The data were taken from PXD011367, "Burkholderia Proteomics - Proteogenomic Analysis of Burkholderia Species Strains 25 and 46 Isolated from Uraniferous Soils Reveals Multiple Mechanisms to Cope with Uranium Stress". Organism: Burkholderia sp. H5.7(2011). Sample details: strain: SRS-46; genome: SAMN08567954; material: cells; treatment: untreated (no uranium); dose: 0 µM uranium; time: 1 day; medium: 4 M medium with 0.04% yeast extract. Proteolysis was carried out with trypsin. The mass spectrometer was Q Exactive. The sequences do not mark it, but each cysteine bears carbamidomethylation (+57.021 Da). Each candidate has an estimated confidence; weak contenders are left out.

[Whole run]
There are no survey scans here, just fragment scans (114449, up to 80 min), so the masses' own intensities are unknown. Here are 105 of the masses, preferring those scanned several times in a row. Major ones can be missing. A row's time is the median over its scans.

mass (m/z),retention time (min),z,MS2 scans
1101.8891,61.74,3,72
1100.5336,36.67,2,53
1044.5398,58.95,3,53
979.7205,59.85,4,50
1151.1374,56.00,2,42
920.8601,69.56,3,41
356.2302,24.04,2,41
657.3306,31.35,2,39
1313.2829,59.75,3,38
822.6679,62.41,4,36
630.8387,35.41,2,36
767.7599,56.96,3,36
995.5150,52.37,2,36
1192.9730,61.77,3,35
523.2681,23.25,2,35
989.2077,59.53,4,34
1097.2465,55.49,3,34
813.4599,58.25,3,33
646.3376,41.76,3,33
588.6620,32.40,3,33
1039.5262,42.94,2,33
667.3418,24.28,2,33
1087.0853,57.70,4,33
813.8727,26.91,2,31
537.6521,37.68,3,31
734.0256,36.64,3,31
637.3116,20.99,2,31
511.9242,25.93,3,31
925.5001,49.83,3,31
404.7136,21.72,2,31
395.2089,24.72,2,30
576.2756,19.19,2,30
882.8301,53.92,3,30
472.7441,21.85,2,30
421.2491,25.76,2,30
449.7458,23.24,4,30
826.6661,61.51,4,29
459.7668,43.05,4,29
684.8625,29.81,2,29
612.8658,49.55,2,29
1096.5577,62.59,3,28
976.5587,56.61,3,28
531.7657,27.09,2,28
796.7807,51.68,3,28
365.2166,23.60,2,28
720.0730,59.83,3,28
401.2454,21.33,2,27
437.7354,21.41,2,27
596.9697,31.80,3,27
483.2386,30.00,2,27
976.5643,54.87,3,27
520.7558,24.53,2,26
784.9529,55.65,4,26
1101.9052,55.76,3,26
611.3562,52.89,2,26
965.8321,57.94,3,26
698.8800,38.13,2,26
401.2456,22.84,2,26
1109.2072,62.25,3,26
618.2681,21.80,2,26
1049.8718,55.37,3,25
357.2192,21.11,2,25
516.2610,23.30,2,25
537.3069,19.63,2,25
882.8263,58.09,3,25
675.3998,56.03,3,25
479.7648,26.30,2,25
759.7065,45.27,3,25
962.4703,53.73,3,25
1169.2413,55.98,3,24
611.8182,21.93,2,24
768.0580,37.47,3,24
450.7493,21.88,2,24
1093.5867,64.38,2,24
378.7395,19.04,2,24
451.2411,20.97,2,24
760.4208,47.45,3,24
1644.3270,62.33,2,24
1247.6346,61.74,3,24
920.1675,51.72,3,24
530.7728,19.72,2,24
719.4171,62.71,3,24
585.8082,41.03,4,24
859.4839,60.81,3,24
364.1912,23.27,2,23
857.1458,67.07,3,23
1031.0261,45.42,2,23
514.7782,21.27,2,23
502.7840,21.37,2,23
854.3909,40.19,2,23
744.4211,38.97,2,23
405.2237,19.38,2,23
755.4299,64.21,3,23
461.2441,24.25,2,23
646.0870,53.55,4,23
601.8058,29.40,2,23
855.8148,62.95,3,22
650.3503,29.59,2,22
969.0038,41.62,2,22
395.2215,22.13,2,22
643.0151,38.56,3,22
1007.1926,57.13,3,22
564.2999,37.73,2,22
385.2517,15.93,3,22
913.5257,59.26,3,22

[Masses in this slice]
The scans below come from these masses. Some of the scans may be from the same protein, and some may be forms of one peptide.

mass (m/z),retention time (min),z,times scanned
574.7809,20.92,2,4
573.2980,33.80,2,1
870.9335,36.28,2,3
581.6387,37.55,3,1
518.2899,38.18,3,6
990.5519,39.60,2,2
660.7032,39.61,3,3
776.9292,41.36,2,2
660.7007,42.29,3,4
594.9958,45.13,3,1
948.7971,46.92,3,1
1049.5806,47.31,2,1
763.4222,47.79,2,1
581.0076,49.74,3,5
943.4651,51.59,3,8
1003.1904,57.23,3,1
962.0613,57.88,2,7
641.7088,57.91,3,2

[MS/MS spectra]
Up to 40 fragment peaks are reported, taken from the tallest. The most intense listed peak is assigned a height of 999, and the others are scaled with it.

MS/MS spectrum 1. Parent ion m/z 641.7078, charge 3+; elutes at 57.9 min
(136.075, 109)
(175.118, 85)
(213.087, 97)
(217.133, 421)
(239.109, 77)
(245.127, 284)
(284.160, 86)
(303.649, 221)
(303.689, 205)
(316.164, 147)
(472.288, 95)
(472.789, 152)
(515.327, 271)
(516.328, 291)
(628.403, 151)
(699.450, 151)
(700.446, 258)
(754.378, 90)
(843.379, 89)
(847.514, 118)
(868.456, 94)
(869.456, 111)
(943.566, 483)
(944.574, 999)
Fragment ions:
- y1, 175.118
- b2-18, 213.087
- internal PFA, 316.164
- y9(2+), 472.288
- y5, 515.327
- y6, 628.403
- y7, 699.450
- y9, 943.566
Candidate sequences:
1) ETQQGPLLIPFAIGLIGR (confidence 0.90)
Source protein: Aminopeptidase N (C5615_20890, A0A2S8IN56, Burkholderia cepacia)

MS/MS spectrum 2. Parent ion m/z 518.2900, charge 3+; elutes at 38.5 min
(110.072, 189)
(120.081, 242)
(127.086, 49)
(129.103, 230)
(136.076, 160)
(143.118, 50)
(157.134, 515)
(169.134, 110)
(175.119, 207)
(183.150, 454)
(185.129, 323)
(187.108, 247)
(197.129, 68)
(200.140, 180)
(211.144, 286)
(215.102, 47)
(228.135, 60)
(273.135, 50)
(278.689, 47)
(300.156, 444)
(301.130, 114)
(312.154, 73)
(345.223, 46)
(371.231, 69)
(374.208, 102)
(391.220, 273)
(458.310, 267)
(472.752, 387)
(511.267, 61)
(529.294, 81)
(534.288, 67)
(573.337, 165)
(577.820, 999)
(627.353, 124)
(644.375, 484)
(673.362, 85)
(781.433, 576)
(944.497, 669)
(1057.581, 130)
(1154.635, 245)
Fragment ions:
- immonium H, 110.072
- immonium Y, 136.076
- a2, 157.134
- internal VP-28, 169.134
- y1, 175.119
- internal PI-28, 183.150
- b2, 185.129
- internal DV-28, 187.108
- internal VP, 197.129
- internal PI, 211.144
- internal DV, 215.102
- internal YH-28, 273.135
- b3, 300.156
- internal YH, 301.130
- internal DVP, 312.154
- internal PIY, 374.208
- y7(2+), 391.220
- y4, 458.310
- y8(2+), 472.752
- internal PIYH, 511.267
- y9(2+), 529.294
- y5, 573.337
- y10(2+), 577.820
- y11(2+), 627.353
- y6, 644.375
- y7, 781.433
- y8, 944.497
- y9, 1057.581
- y10, 1154.635
Candidate sequences:
1) LADVPIYHADALVR (confidence 0.99)
Source protein: NADH-quinone oxidoreductase (BW685_08670, A0A1R1JFC7, Burkholderia ubonensis)

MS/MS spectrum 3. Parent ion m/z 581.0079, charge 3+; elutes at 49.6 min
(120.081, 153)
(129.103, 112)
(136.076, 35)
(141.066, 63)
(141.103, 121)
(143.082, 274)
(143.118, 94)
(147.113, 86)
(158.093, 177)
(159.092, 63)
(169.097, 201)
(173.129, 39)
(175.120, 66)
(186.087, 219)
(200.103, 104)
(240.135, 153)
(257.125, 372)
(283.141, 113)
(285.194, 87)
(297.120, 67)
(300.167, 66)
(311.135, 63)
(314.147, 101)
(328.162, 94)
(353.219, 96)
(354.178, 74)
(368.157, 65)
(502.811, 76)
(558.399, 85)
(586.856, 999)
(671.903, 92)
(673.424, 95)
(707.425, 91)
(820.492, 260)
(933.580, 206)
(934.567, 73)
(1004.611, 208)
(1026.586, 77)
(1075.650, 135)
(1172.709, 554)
Fragment ions:
- immonium F, 120.081
- y1-18, 129.103
- internal PA-28, 141.103
- b2, 143.082
- y1, 147.113
- internal AN-28, 158.093
- internal PA, 169.097
- internal AN, 186.087
- internal AAG, 200.103
- internal PAA, 240.135
- b3, 257.125
- a4, 300.167
- b4-17, 311.135
- internal NAAG, 314.147
- b4, 328.162
- internal LPAA, 353.219
- y9(2+), 502.811
- y5, 558.399
- y11(2+), 586.856
- y13(2+), 671.903
- y6, 673.424
- y14(2+), 707.425
- y7, 820.492
- y8, 933.580
- y9, 1004.611
- y10, 1075.650
- y11, 1172.709
Candidate sequences:
1) AANAAGLPAALFDKLGLK (confidence 0.99)
Source protein: NADH-quinone oxidoreductase (BW685_08670, A0A1R1JFC7, Burkholderia ubonensis)

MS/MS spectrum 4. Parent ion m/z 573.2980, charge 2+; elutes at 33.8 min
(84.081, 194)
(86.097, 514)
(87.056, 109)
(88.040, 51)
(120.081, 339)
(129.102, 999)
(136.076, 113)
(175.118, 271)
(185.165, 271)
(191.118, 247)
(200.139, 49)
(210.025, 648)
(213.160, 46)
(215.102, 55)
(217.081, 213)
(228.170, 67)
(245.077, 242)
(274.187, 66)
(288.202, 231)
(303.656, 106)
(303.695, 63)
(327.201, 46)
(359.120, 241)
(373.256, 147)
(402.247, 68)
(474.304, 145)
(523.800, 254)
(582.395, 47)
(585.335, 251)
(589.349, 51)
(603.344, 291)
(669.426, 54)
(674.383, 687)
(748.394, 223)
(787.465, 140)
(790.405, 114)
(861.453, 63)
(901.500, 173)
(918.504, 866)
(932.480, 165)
Fragment ions:
- immonium L/I, 86.097
- immonium N, 87.056
- a1, 88.040
- y1, 175.118
- a2, 217.081
- b2, 245.077
- y2, 274.187
- b3, 359.120
- y3, 373.256
- y4, 474.304
- y5-18, 585.335
- y5, 603.344
- y6, 674.383
- y7, 787.465
- y8, 901.500
Candidate sequences:
1) DENLAETVVR (confidence 0.99)
Source protein: NADH-quinone oxidoreductase (BW685_08670, A0A1R1JFC7, Burkholderia ubonensis)

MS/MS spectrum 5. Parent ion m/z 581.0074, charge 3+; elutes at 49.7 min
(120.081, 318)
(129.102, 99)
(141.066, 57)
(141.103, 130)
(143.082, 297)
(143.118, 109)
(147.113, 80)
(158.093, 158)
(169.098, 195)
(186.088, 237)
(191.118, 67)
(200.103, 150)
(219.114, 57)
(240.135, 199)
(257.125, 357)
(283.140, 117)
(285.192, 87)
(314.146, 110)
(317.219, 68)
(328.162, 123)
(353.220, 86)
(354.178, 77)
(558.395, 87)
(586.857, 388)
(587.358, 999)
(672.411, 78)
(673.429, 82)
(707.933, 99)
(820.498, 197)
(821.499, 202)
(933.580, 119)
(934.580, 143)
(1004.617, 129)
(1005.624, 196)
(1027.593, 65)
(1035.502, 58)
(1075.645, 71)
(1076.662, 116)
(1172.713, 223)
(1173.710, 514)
The same precursor as scan 3 and at about the same time. Recurring here: scan 3's y5, y6, y7, y8, y9, y10, y11 and y11(2+).
Fragment ions:
- immonium F, 120.081
- y1-18, 129.102
- b2, 143.082
- y1, 147.113
- internal AAG, 200.103
- internal PAA, 240.135
- b3, 257.125
- internal NAAG, 314.146
- y3, 317.219
- b4, 328.162
- internal LPAA, 353.220
- y5, 558.395
- y11(2+), 586.857
- y6, 673.429
- y7, 820.498
- y7+i, 821.499
- y8, 933.580
- y9, 1004.617
- y10, 1075.645
- y11, 1172.713
Candidate sequences:
1) AANAAGLPAALFDKLGLK (confidence 0.99)
Source protein: NADH-quinone oxidoreductase (BW685_08670, A0A1R1JFC7, Burkholderia ubonensis)

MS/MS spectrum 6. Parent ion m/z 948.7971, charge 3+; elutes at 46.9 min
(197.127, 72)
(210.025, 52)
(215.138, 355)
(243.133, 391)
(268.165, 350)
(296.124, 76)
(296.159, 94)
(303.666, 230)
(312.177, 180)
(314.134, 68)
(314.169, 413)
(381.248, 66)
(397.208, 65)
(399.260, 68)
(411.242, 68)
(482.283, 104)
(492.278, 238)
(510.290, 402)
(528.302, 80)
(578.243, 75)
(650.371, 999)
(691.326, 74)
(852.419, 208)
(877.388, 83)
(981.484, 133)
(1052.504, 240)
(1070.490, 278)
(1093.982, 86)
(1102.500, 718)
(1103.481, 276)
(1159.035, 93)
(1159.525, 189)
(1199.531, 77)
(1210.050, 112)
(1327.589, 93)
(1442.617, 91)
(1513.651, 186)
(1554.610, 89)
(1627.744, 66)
Fragment ions:
- a2, 215.138
- b2, 243.133
- internal PSE-18, 296.124
- b3-18, 296.159
- y2, 312.177
- internal PSE, 314.134
- b3, 314.169
- internal LALT, 399.260
- y3, 411.242
- y4, 482.283
- b5-18, 510.290
- b5, 528.302
- internal PSETY, 578.243
- y6, 650.371
- internal PSETYL, 691.326
- y8, 852.419
- y9, 981.484
- y10, 1052.504
- y20-64(2+), 1070.490
- y20-17(2+), 1093.982
- y20(2+), 1102.500
- y21(2+), 1159.035
- y11, 1199.531
- y12, 1327.589
- y13, 1442.617
- y14, 1513.651
Candidate sequences:
1) ELALTLPSETYLADQM(+15.99)AESDPAAVHR (confidence 0.99)
Source protein: a variant or close relative of Aminopeptidase N (C5615_20890, A0A2S8IN56, Burkholderia cepacia)

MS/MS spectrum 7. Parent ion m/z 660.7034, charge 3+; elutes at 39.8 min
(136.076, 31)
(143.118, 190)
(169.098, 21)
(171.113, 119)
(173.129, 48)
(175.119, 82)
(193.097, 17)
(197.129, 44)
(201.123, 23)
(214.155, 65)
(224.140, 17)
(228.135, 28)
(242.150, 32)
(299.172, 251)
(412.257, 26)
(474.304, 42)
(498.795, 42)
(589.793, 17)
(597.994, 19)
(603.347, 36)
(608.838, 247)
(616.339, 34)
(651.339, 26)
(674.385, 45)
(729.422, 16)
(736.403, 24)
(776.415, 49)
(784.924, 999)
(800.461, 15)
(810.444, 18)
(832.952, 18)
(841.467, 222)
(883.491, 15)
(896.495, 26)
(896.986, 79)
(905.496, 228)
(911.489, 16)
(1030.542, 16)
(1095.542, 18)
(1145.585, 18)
Against scan 4, the neutral mass is about 834.51 Da heavier. Recurring here: scan 4's y1, y4, y5 and y6.
Fragment ions:
- a2, 143.118
- internal PA, 169.098
- b2, 171.113
- internal TV-28, 173.129
- y1, 175.119
- internal TV, 201.123
- internal QL-28, 214.155
- internal VQ, 228.135
- internal QL, 242.150
- b3, 299.172
- b4, 412.257
- y4, 474.304
- y5, 603.347
- y11(2+), 651.339
- y6, 674.385
- y13(2+), 736.403
- y14-17(2+), 776.415
- y14(2+), 784.924
- y15-17(2+), 832.952
- y15(2+), 841.467
- y16-18(2+), 896.495
- y16-17(2+), 896.986
- y16(2+), 905.496
- y10, 1145.585
Candidate sequences:
1) AVQLPAVRDENLAETVVR (confidence 0.99)
Source protein: NADH-quinone oxidoreductase (BW685_08670, A0A1R1JFC7, Burkholderia ubonensis)

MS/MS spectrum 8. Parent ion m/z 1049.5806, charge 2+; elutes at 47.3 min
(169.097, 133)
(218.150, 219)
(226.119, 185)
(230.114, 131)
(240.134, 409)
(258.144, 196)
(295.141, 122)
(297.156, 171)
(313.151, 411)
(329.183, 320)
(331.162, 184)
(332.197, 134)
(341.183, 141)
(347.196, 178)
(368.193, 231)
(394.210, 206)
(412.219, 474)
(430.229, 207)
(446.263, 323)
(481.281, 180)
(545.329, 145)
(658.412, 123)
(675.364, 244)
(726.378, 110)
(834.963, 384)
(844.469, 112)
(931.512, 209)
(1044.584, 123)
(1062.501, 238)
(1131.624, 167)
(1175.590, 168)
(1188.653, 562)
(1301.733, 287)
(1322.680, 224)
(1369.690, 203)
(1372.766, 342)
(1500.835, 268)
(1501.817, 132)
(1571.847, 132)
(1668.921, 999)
Fragment ions:
- b2-18, 169.097
- y2, 218.150
- internal PAG, 226.119
- internal SAA, 230.114
- b3-18, 240.134
- b3, 258.144
- internal PAGA, 297.156
- b4, 329.183
- internal SAAT, 331.162
- internal AATP, 341.183
- y3, 347.196
- internal PAGAA, 368.193
- b5-18, 412.219
- b5, 430.229
- y4, 446.263
- internal PAGAAL, 481.281
- y5, 545.329
- y6, 658.412
- b9, 726.378
- y18(2+), 834.963
- y8, 844.469
- y9, 931.512
- y10, 1044.584
- y11, 1131.624
- y12, 1188.653
- y13, 1301.733
- y14, 1372.766
- y16, 1500.835
- y17, 1571.847
- y18, 1668.921
Candidate sequences:
1) VSAATPAGAALGSLSGELVVEKA (confidence 0.99)
Source protein: NADH-quinone oxidoreductase (BW685_08670, A0A1R1JFC7, Burkholderia ubonensis)

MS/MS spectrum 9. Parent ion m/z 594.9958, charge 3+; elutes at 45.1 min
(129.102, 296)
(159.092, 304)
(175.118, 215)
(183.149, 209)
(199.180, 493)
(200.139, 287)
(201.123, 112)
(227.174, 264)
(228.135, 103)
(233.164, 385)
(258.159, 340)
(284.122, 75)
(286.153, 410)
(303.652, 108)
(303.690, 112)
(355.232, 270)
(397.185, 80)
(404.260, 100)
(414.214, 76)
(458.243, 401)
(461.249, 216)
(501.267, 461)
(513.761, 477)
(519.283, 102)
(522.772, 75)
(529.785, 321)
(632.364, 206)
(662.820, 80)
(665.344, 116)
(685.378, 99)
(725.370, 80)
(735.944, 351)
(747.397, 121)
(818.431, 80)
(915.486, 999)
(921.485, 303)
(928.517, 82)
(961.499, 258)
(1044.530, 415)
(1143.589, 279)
Fragment ions:
- immonium W, 159.092
- y1, 175.118
- a2, 199.180
- internal QV-28, 200.139
- b2, 227.174
- internal QV, 228.135
- y2-18, 258.159
- internal PAD, 284.122
- internal VW, 286.153
- b3, 355.232
- y3, 404.260
- internal QVW, 414.214
- y8(2+), 458.243
- y9-18(2+), 513.761
- y4, 519.283
- y9(2+), 522.772
- y5, 632.364
- y11(2+), 665.344
- y6, 747.397
- y7, 818.431
- y8, 915.486
- y9, 1044.530
- y10, 1143.589
Candidate sequences:
1) LLQVWVEPADLDKTR (confidence 0.99)
Source protein: Aminopeptidase N (C5615_20890, A0A2S8IN56, Burkholderia cepacia)

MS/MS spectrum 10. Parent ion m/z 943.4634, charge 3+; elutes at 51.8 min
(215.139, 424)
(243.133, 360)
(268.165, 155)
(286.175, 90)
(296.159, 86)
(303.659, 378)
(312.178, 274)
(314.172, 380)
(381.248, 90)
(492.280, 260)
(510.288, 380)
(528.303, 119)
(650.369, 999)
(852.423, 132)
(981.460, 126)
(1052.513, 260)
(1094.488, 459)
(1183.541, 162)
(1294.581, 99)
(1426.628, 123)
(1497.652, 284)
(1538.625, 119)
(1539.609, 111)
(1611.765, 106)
Compared with scan 6, this peptide measures about 16.00 Da lighter. Shared peaks include that scan's b2, b3, b5, y2, y6, y8 and y10. Moved by the same mass, divided by the ion's charge: that scan's y11 to 1183.541, y13 to 1426.628, y14 to 1497.652, y20(2+) to 1094.488.
Fragment ions:
- a2, 215.139
- b2, 243.133
- a3, 286.175
- b3-18, 296.159
- y2, 312.178
- b3, 314.172
- b5-18, 510.288
- b5, 528.303
- y6, 650.369
- y8, 852.423
- y9, 981.460
- y10, 1052.513
- y20(2+), 1094.488
- y11, 1183.541
- y12-17, 1294.581
- y13, 1426.628
- y14, 1497.652
Candidate sequences:
1) ELALTLPSETYLADQMAESDPAAVHR (confidence 0.90)
Source protein: a variant or close relative of Aminopeptidase N (C5615_20890, A0A2S8IN56, Burkholderia cepacia)

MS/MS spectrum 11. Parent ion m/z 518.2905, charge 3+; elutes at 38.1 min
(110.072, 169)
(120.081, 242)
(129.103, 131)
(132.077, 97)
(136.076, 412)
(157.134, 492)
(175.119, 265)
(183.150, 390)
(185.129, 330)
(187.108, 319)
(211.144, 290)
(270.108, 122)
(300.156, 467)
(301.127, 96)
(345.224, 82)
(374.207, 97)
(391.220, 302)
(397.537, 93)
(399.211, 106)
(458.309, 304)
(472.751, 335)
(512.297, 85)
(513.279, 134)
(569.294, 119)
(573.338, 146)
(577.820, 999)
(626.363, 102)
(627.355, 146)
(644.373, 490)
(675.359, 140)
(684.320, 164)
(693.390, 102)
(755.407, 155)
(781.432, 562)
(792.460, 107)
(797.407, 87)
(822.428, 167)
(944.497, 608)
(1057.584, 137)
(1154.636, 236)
Same precursor as scan 2 and at about the same time. Recurring here: scan 2's y7, y7(2+), y8, y8(2+), y9, y10, y10(2+) and y11(2+).
Fragment ions:
- immonium H, 110.072
- immonium Y, 136.076
- a2, 157.134
- y1, 175.119
- internal PI-28, 183.150
- b2, 185.129
- internal PI, 211.144
- b3, 300.156
- internal PIY, 374.207
- y7(2+), 391.220
- y4, 458.309
- y8(2+), 472.751
- y5, 573.338
- y10(2+), 577.820
- y6-18, 626.363
- y11(2+), 627.355
- y6, 644.373
- y7, 781.432
- y8, 944.497
- y9, 1057.584
- y10, 1154.636
Candidate sequences:
1) LADVPIYHADALVR (confidence 0.99)
Source protein: NADH-quinone oxidoreductase (BW685_08670, A0A1R1JFC7, Burkholderia ubonensis)

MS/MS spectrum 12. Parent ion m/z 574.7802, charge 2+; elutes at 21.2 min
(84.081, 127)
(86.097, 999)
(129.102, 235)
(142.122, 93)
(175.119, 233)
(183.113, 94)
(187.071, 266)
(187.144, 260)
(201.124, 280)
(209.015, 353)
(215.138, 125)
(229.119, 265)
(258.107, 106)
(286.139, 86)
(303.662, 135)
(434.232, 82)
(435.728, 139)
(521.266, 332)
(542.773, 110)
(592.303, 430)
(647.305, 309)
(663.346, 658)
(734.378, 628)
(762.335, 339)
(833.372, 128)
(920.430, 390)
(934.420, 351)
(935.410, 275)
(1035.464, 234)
Fragment ions:
- immonium L/I, 86.097
- y1, 175.119
- internal GE, 187.071
- a2, 201.124
- b2, 229.119
- internal GEA, 258.107
- b3, 286.139
- y4, 434.232
- y5, 521.266
- y6, 592.303
- y7, 663.346
- y8, 734.378
- y10, 920.430
- y11, 1035.464
Candidate sequences:
1) LDGEAAASGTTR (confidence 0.99)
Source protein: Aminopeptidase N (C5615_20890, A0A2S8IN56, Burkholderia cepacia)

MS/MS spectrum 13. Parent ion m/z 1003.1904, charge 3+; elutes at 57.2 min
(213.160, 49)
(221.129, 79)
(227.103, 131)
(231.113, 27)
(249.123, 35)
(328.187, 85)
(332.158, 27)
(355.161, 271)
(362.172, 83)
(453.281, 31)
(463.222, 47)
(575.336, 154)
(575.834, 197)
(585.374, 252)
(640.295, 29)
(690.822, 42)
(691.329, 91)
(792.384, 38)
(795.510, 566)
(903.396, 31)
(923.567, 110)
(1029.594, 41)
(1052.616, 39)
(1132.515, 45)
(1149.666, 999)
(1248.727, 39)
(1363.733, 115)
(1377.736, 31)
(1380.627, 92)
Fragment ions:
- b2, 213.160
- internal FT-28, 221.129
- internal PE, 227.103
- internal FT-18, 231.113
- internal FT, 249.123
- b3, 328.187
- internal PEQ, 355.161
- internal FVD, 362.172
- y8-18(2+), 453.281
- internal TFVD, 463.222
- y10(2+), 575.336
- y10(2+)+i, 575.834
- y5, 585.374
- b6, 691.329
- b7, 792.384
- y7, 795.510
- y8, 923.567
- y9, 1052.616
- b10-18, 1132.515
- y10, 1149.666
- y11, 1248.727
- b12-18, 1380.627
Candidate sequences:
1) VLDFTDTEQTFTFVDVPEQPLPSLLR (confidence 0.90)
Source protein: a variant or close relative of Aminopeptidase N (C5615_20890, A0A2S8IN56, Burkholderia cepacia)

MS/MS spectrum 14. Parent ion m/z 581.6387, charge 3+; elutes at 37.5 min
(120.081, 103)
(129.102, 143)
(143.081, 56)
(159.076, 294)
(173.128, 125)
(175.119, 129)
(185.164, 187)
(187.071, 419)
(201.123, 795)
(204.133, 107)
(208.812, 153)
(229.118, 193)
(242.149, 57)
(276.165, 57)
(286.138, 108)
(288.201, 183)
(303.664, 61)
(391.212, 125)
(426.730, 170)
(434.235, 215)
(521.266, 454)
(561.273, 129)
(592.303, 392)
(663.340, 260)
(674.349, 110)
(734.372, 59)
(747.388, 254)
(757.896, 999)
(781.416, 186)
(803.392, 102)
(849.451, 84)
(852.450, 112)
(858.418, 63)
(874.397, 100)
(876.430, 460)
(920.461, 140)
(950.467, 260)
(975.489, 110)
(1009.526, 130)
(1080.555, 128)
Compared with scan 12, the neutral mass is about 594.35 Da heavier. Shared peaks include scan 12's y1, y4, y5, y6, y7 and y8.
Fragment ions:
- internal AA, 143.081
- internal AS, 159.076
- y1, 175.119
- internal GE, 187.071
- a2, 201.123
- b2, 229.118
- y2, 276.165
- internal LDG, 286.138
- y4, 434.235
- y5, 521.266
- y6, 592.303
- y7, 663.340
- y8, 734.372
- y15(2+), 757.896
- b9, 1009.526
- b10, 1080.555
Candidate sequences:
1) DLPLRLDGEAAASGTTR (confidence 0.99)
Source protein: Aminopeptidase N (C5615_20890, A0A2S8IN56, Burkholderia cepacia)

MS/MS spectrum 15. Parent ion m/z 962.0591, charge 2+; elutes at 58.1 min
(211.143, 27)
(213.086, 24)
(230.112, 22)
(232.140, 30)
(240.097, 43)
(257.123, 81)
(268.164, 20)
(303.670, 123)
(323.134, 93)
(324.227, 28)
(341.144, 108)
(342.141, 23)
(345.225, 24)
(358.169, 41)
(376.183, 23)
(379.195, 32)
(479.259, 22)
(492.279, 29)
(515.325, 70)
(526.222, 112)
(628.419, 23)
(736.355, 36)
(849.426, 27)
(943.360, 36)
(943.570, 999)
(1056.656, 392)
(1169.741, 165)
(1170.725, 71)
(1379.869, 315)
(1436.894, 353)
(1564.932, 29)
Fragment ions:
- internal PL, 211.143
- b2-18, 213.086
- internal TQ, 230.112
- y2, 232.140
- internal QQ, 257.123
- internal GPL, 268.164
- internal PLL, 324.227
- b3-18, 341.144
- y3, 345.225
- internal TQQ, 358.169
- y5, 515.325
- b5-18, 526.222
- y6, 628.419
- b7-18, 736.355
- y9, 943.570
- y10, 1056.656
- y11, 1169.741
- y13, 1379.869
- y14, 1436.894
- y15, 1564.932
Candidate sequences:
1) ETQQGPLLIPFAIGLIGR (confidence 0.99)
Source protein: Aminopeptidase N (C5615_20890, A0A2S8IN56, Burkholderia cepacia)

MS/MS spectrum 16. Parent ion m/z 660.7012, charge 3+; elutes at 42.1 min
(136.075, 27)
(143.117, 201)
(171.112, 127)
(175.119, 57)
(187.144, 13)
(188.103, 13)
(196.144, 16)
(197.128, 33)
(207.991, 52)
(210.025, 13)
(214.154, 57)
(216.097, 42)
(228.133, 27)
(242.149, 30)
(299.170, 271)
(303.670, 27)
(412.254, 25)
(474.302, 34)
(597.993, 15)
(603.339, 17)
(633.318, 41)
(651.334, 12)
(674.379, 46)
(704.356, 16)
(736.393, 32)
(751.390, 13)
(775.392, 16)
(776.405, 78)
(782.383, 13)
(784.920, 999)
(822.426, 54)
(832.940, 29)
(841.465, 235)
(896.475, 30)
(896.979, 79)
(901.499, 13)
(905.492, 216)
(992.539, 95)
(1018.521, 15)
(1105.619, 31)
Same precursor as scan 7, but 2 min later. The peaks in common include scan 7's y4, y5, y6, y11(2+), y13(2+), y14(2+), y15(2+) and y16(2+).
Fragment ions:
- a2, 143.117
- b2, 171.112
- y1, 175.119
- internal QL-28, 214.154
- internal VQ, 228.133
- internal QL, 242.149
- b3, 299.170
- b4, 412.254
- y4, 474.302
- y5, 603.339
- y11(2+), 651.334
- y6, 674.379
- y13(2+), 736.393
- y14-17(2+), 776.405
- y14(2+), 784.920
- y15-17(2+), 832.940
- y15(2+), 841.465
- y16-18(2+), 896.475
- y16-17(2+), 896.979
- y8, 901.499
- y16(2+), 905.492
Candidate sequences:
1) AVQLPAVRDENLAETVVR (confidence 0.99)
Source protein: NADH-quinone oxidoreductase (BW685_08670, A0A1R1JFC7, Burkholderia ubonensis)

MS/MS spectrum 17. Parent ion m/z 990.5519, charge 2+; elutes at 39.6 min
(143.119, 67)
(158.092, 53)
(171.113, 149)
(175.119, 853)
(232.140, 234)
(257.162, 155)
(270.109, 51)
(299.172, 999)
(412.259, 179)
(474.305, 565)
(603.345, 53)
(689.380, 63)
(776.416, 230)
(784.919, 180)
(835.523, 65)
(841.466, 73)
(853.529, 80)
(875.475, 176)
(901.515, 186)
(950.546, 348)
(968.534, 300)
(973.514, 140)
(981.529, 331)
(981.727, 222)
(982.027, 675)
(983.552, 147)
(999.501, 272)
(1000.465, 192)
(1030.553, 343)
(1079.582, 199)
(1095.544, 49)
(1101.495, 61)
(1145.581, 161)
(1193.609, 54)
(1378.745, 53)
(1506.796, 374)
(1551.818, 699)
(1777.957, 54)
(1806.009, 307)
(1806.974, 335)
The same neutral mass as scan 7, in a different charge state and at about the same time. The peaks in common include scan 7's b3, b4, y1, y4, y5, y10, y14(2+) and y15(2+).
Fragment ions:
- a2, 143.119
- y1-17, 158.092
- b2, 171.113
- y1, 175.119
- y2-17, 257.162
- b3, 299.172
- b4, 412.259
- y4, 474.305
- y5, 603.345
- b13(2+), 689.380
- y14-17(2+), 776.416
- y14(2+), 784.919
- b8, 835.523
- y15(2+), 841.466
- y8, 901.515
- b9, 950.546
- parent-18(2+), 981.529
- parent-17(2+), 982.027
- y9, 1030.553
- b10, 1079.582
- y10, 1145.581
- b14, 1506.796
- y14-17, 1551.818
Candidate sequences:
1) AVQLPAVRDENLAETVVR (confidence 0.99)
Source protein: NADH-quinone oxidoreductase (BW685_08670, A0A1R1JFC7, Burkholderia ubonensis)

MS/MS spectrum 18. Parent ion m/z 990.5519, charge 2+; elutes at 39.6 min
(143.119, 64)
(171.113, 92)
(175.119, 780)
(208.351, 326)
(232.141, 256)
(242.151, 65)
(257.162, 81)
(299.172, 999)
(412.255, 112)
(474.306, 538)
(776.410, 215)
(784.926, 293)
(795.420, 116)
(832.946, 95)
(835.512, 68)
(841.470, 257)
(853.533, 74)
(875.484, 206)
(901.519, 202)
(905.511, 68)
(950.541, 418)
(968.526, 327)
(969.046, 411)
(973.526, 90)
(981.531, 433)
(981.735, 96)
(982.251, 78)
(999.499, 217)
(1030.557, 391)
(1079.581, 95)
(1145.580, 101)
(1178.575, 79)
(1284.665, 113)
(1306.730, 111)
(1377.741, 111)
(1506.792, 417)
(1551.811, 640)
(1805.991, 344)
Same precursor as scan 17 and at about the same time. Recurring here: scan 17's b14, y1, y4, y8, y9, y10, y14(2+) and y15(2+).
Fragment ions:
- a2, 143.119
- b2, 171.113
- y1, 175.119
- internal QL, 242.151
- y2-17, 257.162
- b3, 299.172
- b4, 412.255
- y4, 474.306
- y14-17(2+), 776.410
- y14(2+), 784.926
- b15-18(2+), 795.420
- y15-17(2+), 832.946
- b8, 835.512
- y15(2+), 841.470
- y8, 901.519
- y16(2+), 905.511
- b9, 950.541
- parent-18(2+), 981.531
- y9, 1030.557
- b10, 1079.581
- y10, 1145.580
- y11-17, 1284.665
- b12, 1306.730
- b13, 1377.741
- b14, 1506.792
- y14-17, 1551.811
- b17, 1805.991
Candidate sequences:
1) AVQLPAVRDENLAETVVR (confidence 0.99)
Source protein: NADH-quinone oxidoreductase (BW685_08670, A0A1R1JFC7, Burkholderia ubonensis)

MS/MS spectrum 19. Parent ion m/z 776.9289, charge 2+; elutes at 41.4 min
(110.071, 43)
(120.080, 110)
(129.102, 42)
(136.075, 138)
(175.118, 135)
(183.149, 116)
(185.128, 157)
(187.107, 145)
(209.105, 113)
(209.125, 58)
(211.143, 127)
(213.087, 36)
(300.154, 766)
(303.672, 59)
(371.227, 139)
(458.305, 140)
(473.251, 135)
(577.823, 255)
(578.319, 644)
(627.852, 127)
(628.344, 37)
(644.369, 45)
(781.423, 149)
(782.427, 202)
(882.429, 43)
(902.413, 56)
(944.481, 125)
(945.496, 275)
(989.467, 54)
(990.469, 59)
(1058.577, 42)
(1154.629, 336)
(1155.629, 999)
The same neutral mass as scan 2, at another charge, but 3 min later. Shared peaks include that scan's b3, y1, y4, y6, y7, y8, y10 and y10(2+).
Fragment ions:
- immonium H, 110.071
- immonium Y, 136.075
- y1, 175.118
- b2, 185.128
- b3, 300.154
- y4, 458.305
- y10(2+), 577.823
- y6, 644.369
- y7, 781.423
- y8, 944.481
- y10, 1154.629
Candidate sequences:
1) LADVPIYHADALVR (confidence 0.99)
Source protein: NADH-quinone oxidoreductase (BW685_08670, A0A1R1JFC7, Burkholderia ubonensis)

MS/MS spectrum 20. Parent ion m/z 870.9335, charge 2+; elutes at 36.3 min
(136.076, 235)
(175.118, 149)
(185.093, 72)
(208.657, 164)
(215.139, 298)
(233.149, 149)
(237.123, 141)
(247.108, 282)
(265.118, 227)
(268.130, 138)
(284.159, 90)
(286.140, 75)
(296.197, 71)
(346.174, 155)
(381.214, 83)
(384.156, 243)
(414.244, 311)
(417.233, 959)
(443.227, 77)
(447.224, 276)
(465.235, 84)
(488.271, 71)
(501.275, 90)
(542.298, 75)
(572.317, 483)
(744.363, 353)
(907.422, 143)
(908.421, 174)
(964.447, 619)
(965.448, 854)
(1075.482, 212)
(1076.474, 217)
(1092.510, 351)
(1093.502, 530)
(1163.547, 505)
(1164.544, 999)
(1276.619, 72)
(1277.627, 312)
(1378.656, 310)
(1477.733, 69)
Fragment ions:
- immonium Y, 136.076
- y1, 175.118
- internal SP, 185.093
- internal TL, 215.139
- a2, 237.123
- b2-18, 247.108
- b2, 265.118
- b3-18, 346.174
- y4, 414.244
- b4-18, 447.224
- b4, 465.235
- y5, 501.275
- y6, 572.317
- y8, 744.363
- y9, 907.422
- y10, 964.447
- y11-17, 1075.482
- y11, 1092.510
- y12, 1163.547
- y13, 1276.619
Candidate sequences:
1) YTVTLAQGYGDASPAAR (confidence 0.99)
Source protein: Aminopeptidase N (C5615_20890, A0A2S8IN56, Burkholderia cepacia)

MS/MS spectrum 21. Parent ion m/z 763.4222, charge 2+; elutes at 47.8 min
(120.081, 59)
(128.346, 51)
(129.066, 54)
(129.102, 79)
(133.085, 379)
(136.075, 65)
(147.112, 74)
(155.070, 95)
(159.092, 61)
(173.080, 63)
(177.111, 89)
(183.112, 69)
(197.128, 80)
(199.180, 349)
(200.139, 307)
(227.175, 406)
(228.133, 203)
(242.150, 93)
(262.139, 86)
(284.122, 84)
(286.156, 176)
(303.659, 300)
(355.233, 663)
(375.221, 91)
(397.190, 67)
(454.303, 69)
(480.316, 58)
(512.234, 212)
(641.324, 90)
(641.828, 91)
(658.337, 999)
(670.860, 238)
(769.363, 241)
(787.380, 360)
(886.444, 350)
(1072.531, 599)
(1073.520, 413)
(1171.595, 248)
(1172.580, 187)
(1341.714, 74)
Against scan 9, the neutral mass is about 257.14 Da lighter. Recurring here: that scan's b2 and b3. Moved by the same mass: scan 9's y5 to 375.221 (y3 here), y8 to 658.337 (y6 here), y9 to 787.380 (y7 here), y10 to 886.444 (y8 here).
Fragment ions:
- y1-18, 129.102
- y1, 147.112
- immonium W, 159.092
- a2, 199.180
- internal QV-28, 200.139
- b2, 227.175
- internal QV, 228.133
- internal LQ, 242.150
- y2, 262.139
- internal PAD, 284.122
- internal VW, 286.156
- b3, 355.233
- y3, 375.221
- b4, 454.303
- internal PADLD, 512.234
- y6, 658.337
- y7-18, 769.363
- y7, 787.380
- y8, 886.444
- y9, 1072.531
- y10, 1171.595
Candidate sequences:
1) LLQVWVEPADLDK (confidence 0.99)
Source protein: Aminopeptidase N (C5615_20890, A0A2S8IN56, Burkholderia cepacia)

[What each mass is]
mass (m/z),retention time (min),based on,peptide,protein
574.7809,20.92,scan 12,LDGEAAASGTTR,Aminopeptidase N (A0A2S8IN56)
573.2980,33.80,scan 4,DENLAETVVR,NADH-quinone oxidoreductase (A0A1R1JFC7)
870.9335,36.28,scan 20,YTVTLAQGYGDASPAAR,Aminopeptidase N (A0A2S8IN56)
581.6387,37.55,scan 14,DLPLRLDGEAAASGTTR,Aminopeptidase N (A0A2S8IN56)
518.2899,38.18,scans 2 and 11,LADVPIYHADALVR,NADH-quinone oxidoreductase (A0A1R1JFC7)
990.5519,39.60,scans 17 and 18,AVQLPAVRDENLAETVVR,NADH-quinone oxidoreductase (A0A1R1JFC7)
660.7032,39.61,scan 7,AVQLPAVRDENLAETVVR,NADH-quinone oxidoreductase (A0A1R1JFC7)
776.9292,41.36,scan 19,LADVPIYHADALVR,NADH-quinone oxidoreductase (A0A1R1JFC7)
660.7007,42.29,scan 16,AVQLPAVRDENLAETVVR,NADH-quinone oxidoreductase (A0A1R1JFC7)
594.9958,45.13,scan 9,LLQVWVEPADLDKTR,Aminopeptidase N (A0A2S8IN56)
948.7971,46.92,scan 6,ELALTLPSETYLADQM(+15.99)AESDPAAVHR,a variant or close relative of Aminopeptidase N (A0A2S8IN56)
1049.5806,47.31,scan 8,VSAATPAGAALGSLSGELVVEKA,NADH-quinone oxidoreductase (A0A1R1JFC7)
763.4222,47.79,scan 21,LLQVWVEPADLDK,Aminopeptidase N (A0A2S8IN56)
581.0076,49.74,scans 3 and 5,AANAAGLPAALFDKLGLK,NADH-quinone oxidoreductase (A0A1R1JFC7)
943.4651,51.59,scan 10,ELALTLPSETYLADQMAESDPAAVHR,a variant or close relative of Aminopeptidase N (A0A2S8IN56)
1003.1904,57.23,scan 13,VLDFTDTEQTFTFVDVPEQPLPSLLR,a variant or close relative of Aminopeptidase N (A0A2S8IN56)
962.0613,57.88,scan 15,ETQQGPLLIPFAIGLIGR,Aminopeptidase N (A0A2S8IN56)
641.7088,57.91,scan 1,ETQQGPLLIPFAIGLIGR,Aminopeptidase N (A0A2S8IN56)

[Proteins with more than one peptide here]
- Scans 1, 6, 9, 10, 12, 13, 14, 15, 20 and 21: 8 peptides of Aminopeptidase N (C5615_20890, A0A2S8IN56, Burkholderia cepacia) or of its close relatives.
- Scans 2, 3, 4, 5, 7, 8, 11, 16, 17, 18 and 19: 5 peptides of NADH-quinone oxidoreductase (BW685_08670, A0A1R1JFC7, Burkholderia ubonensis). These scans cover residues 683-696, 709-726 and 739-779 of its 779 residues.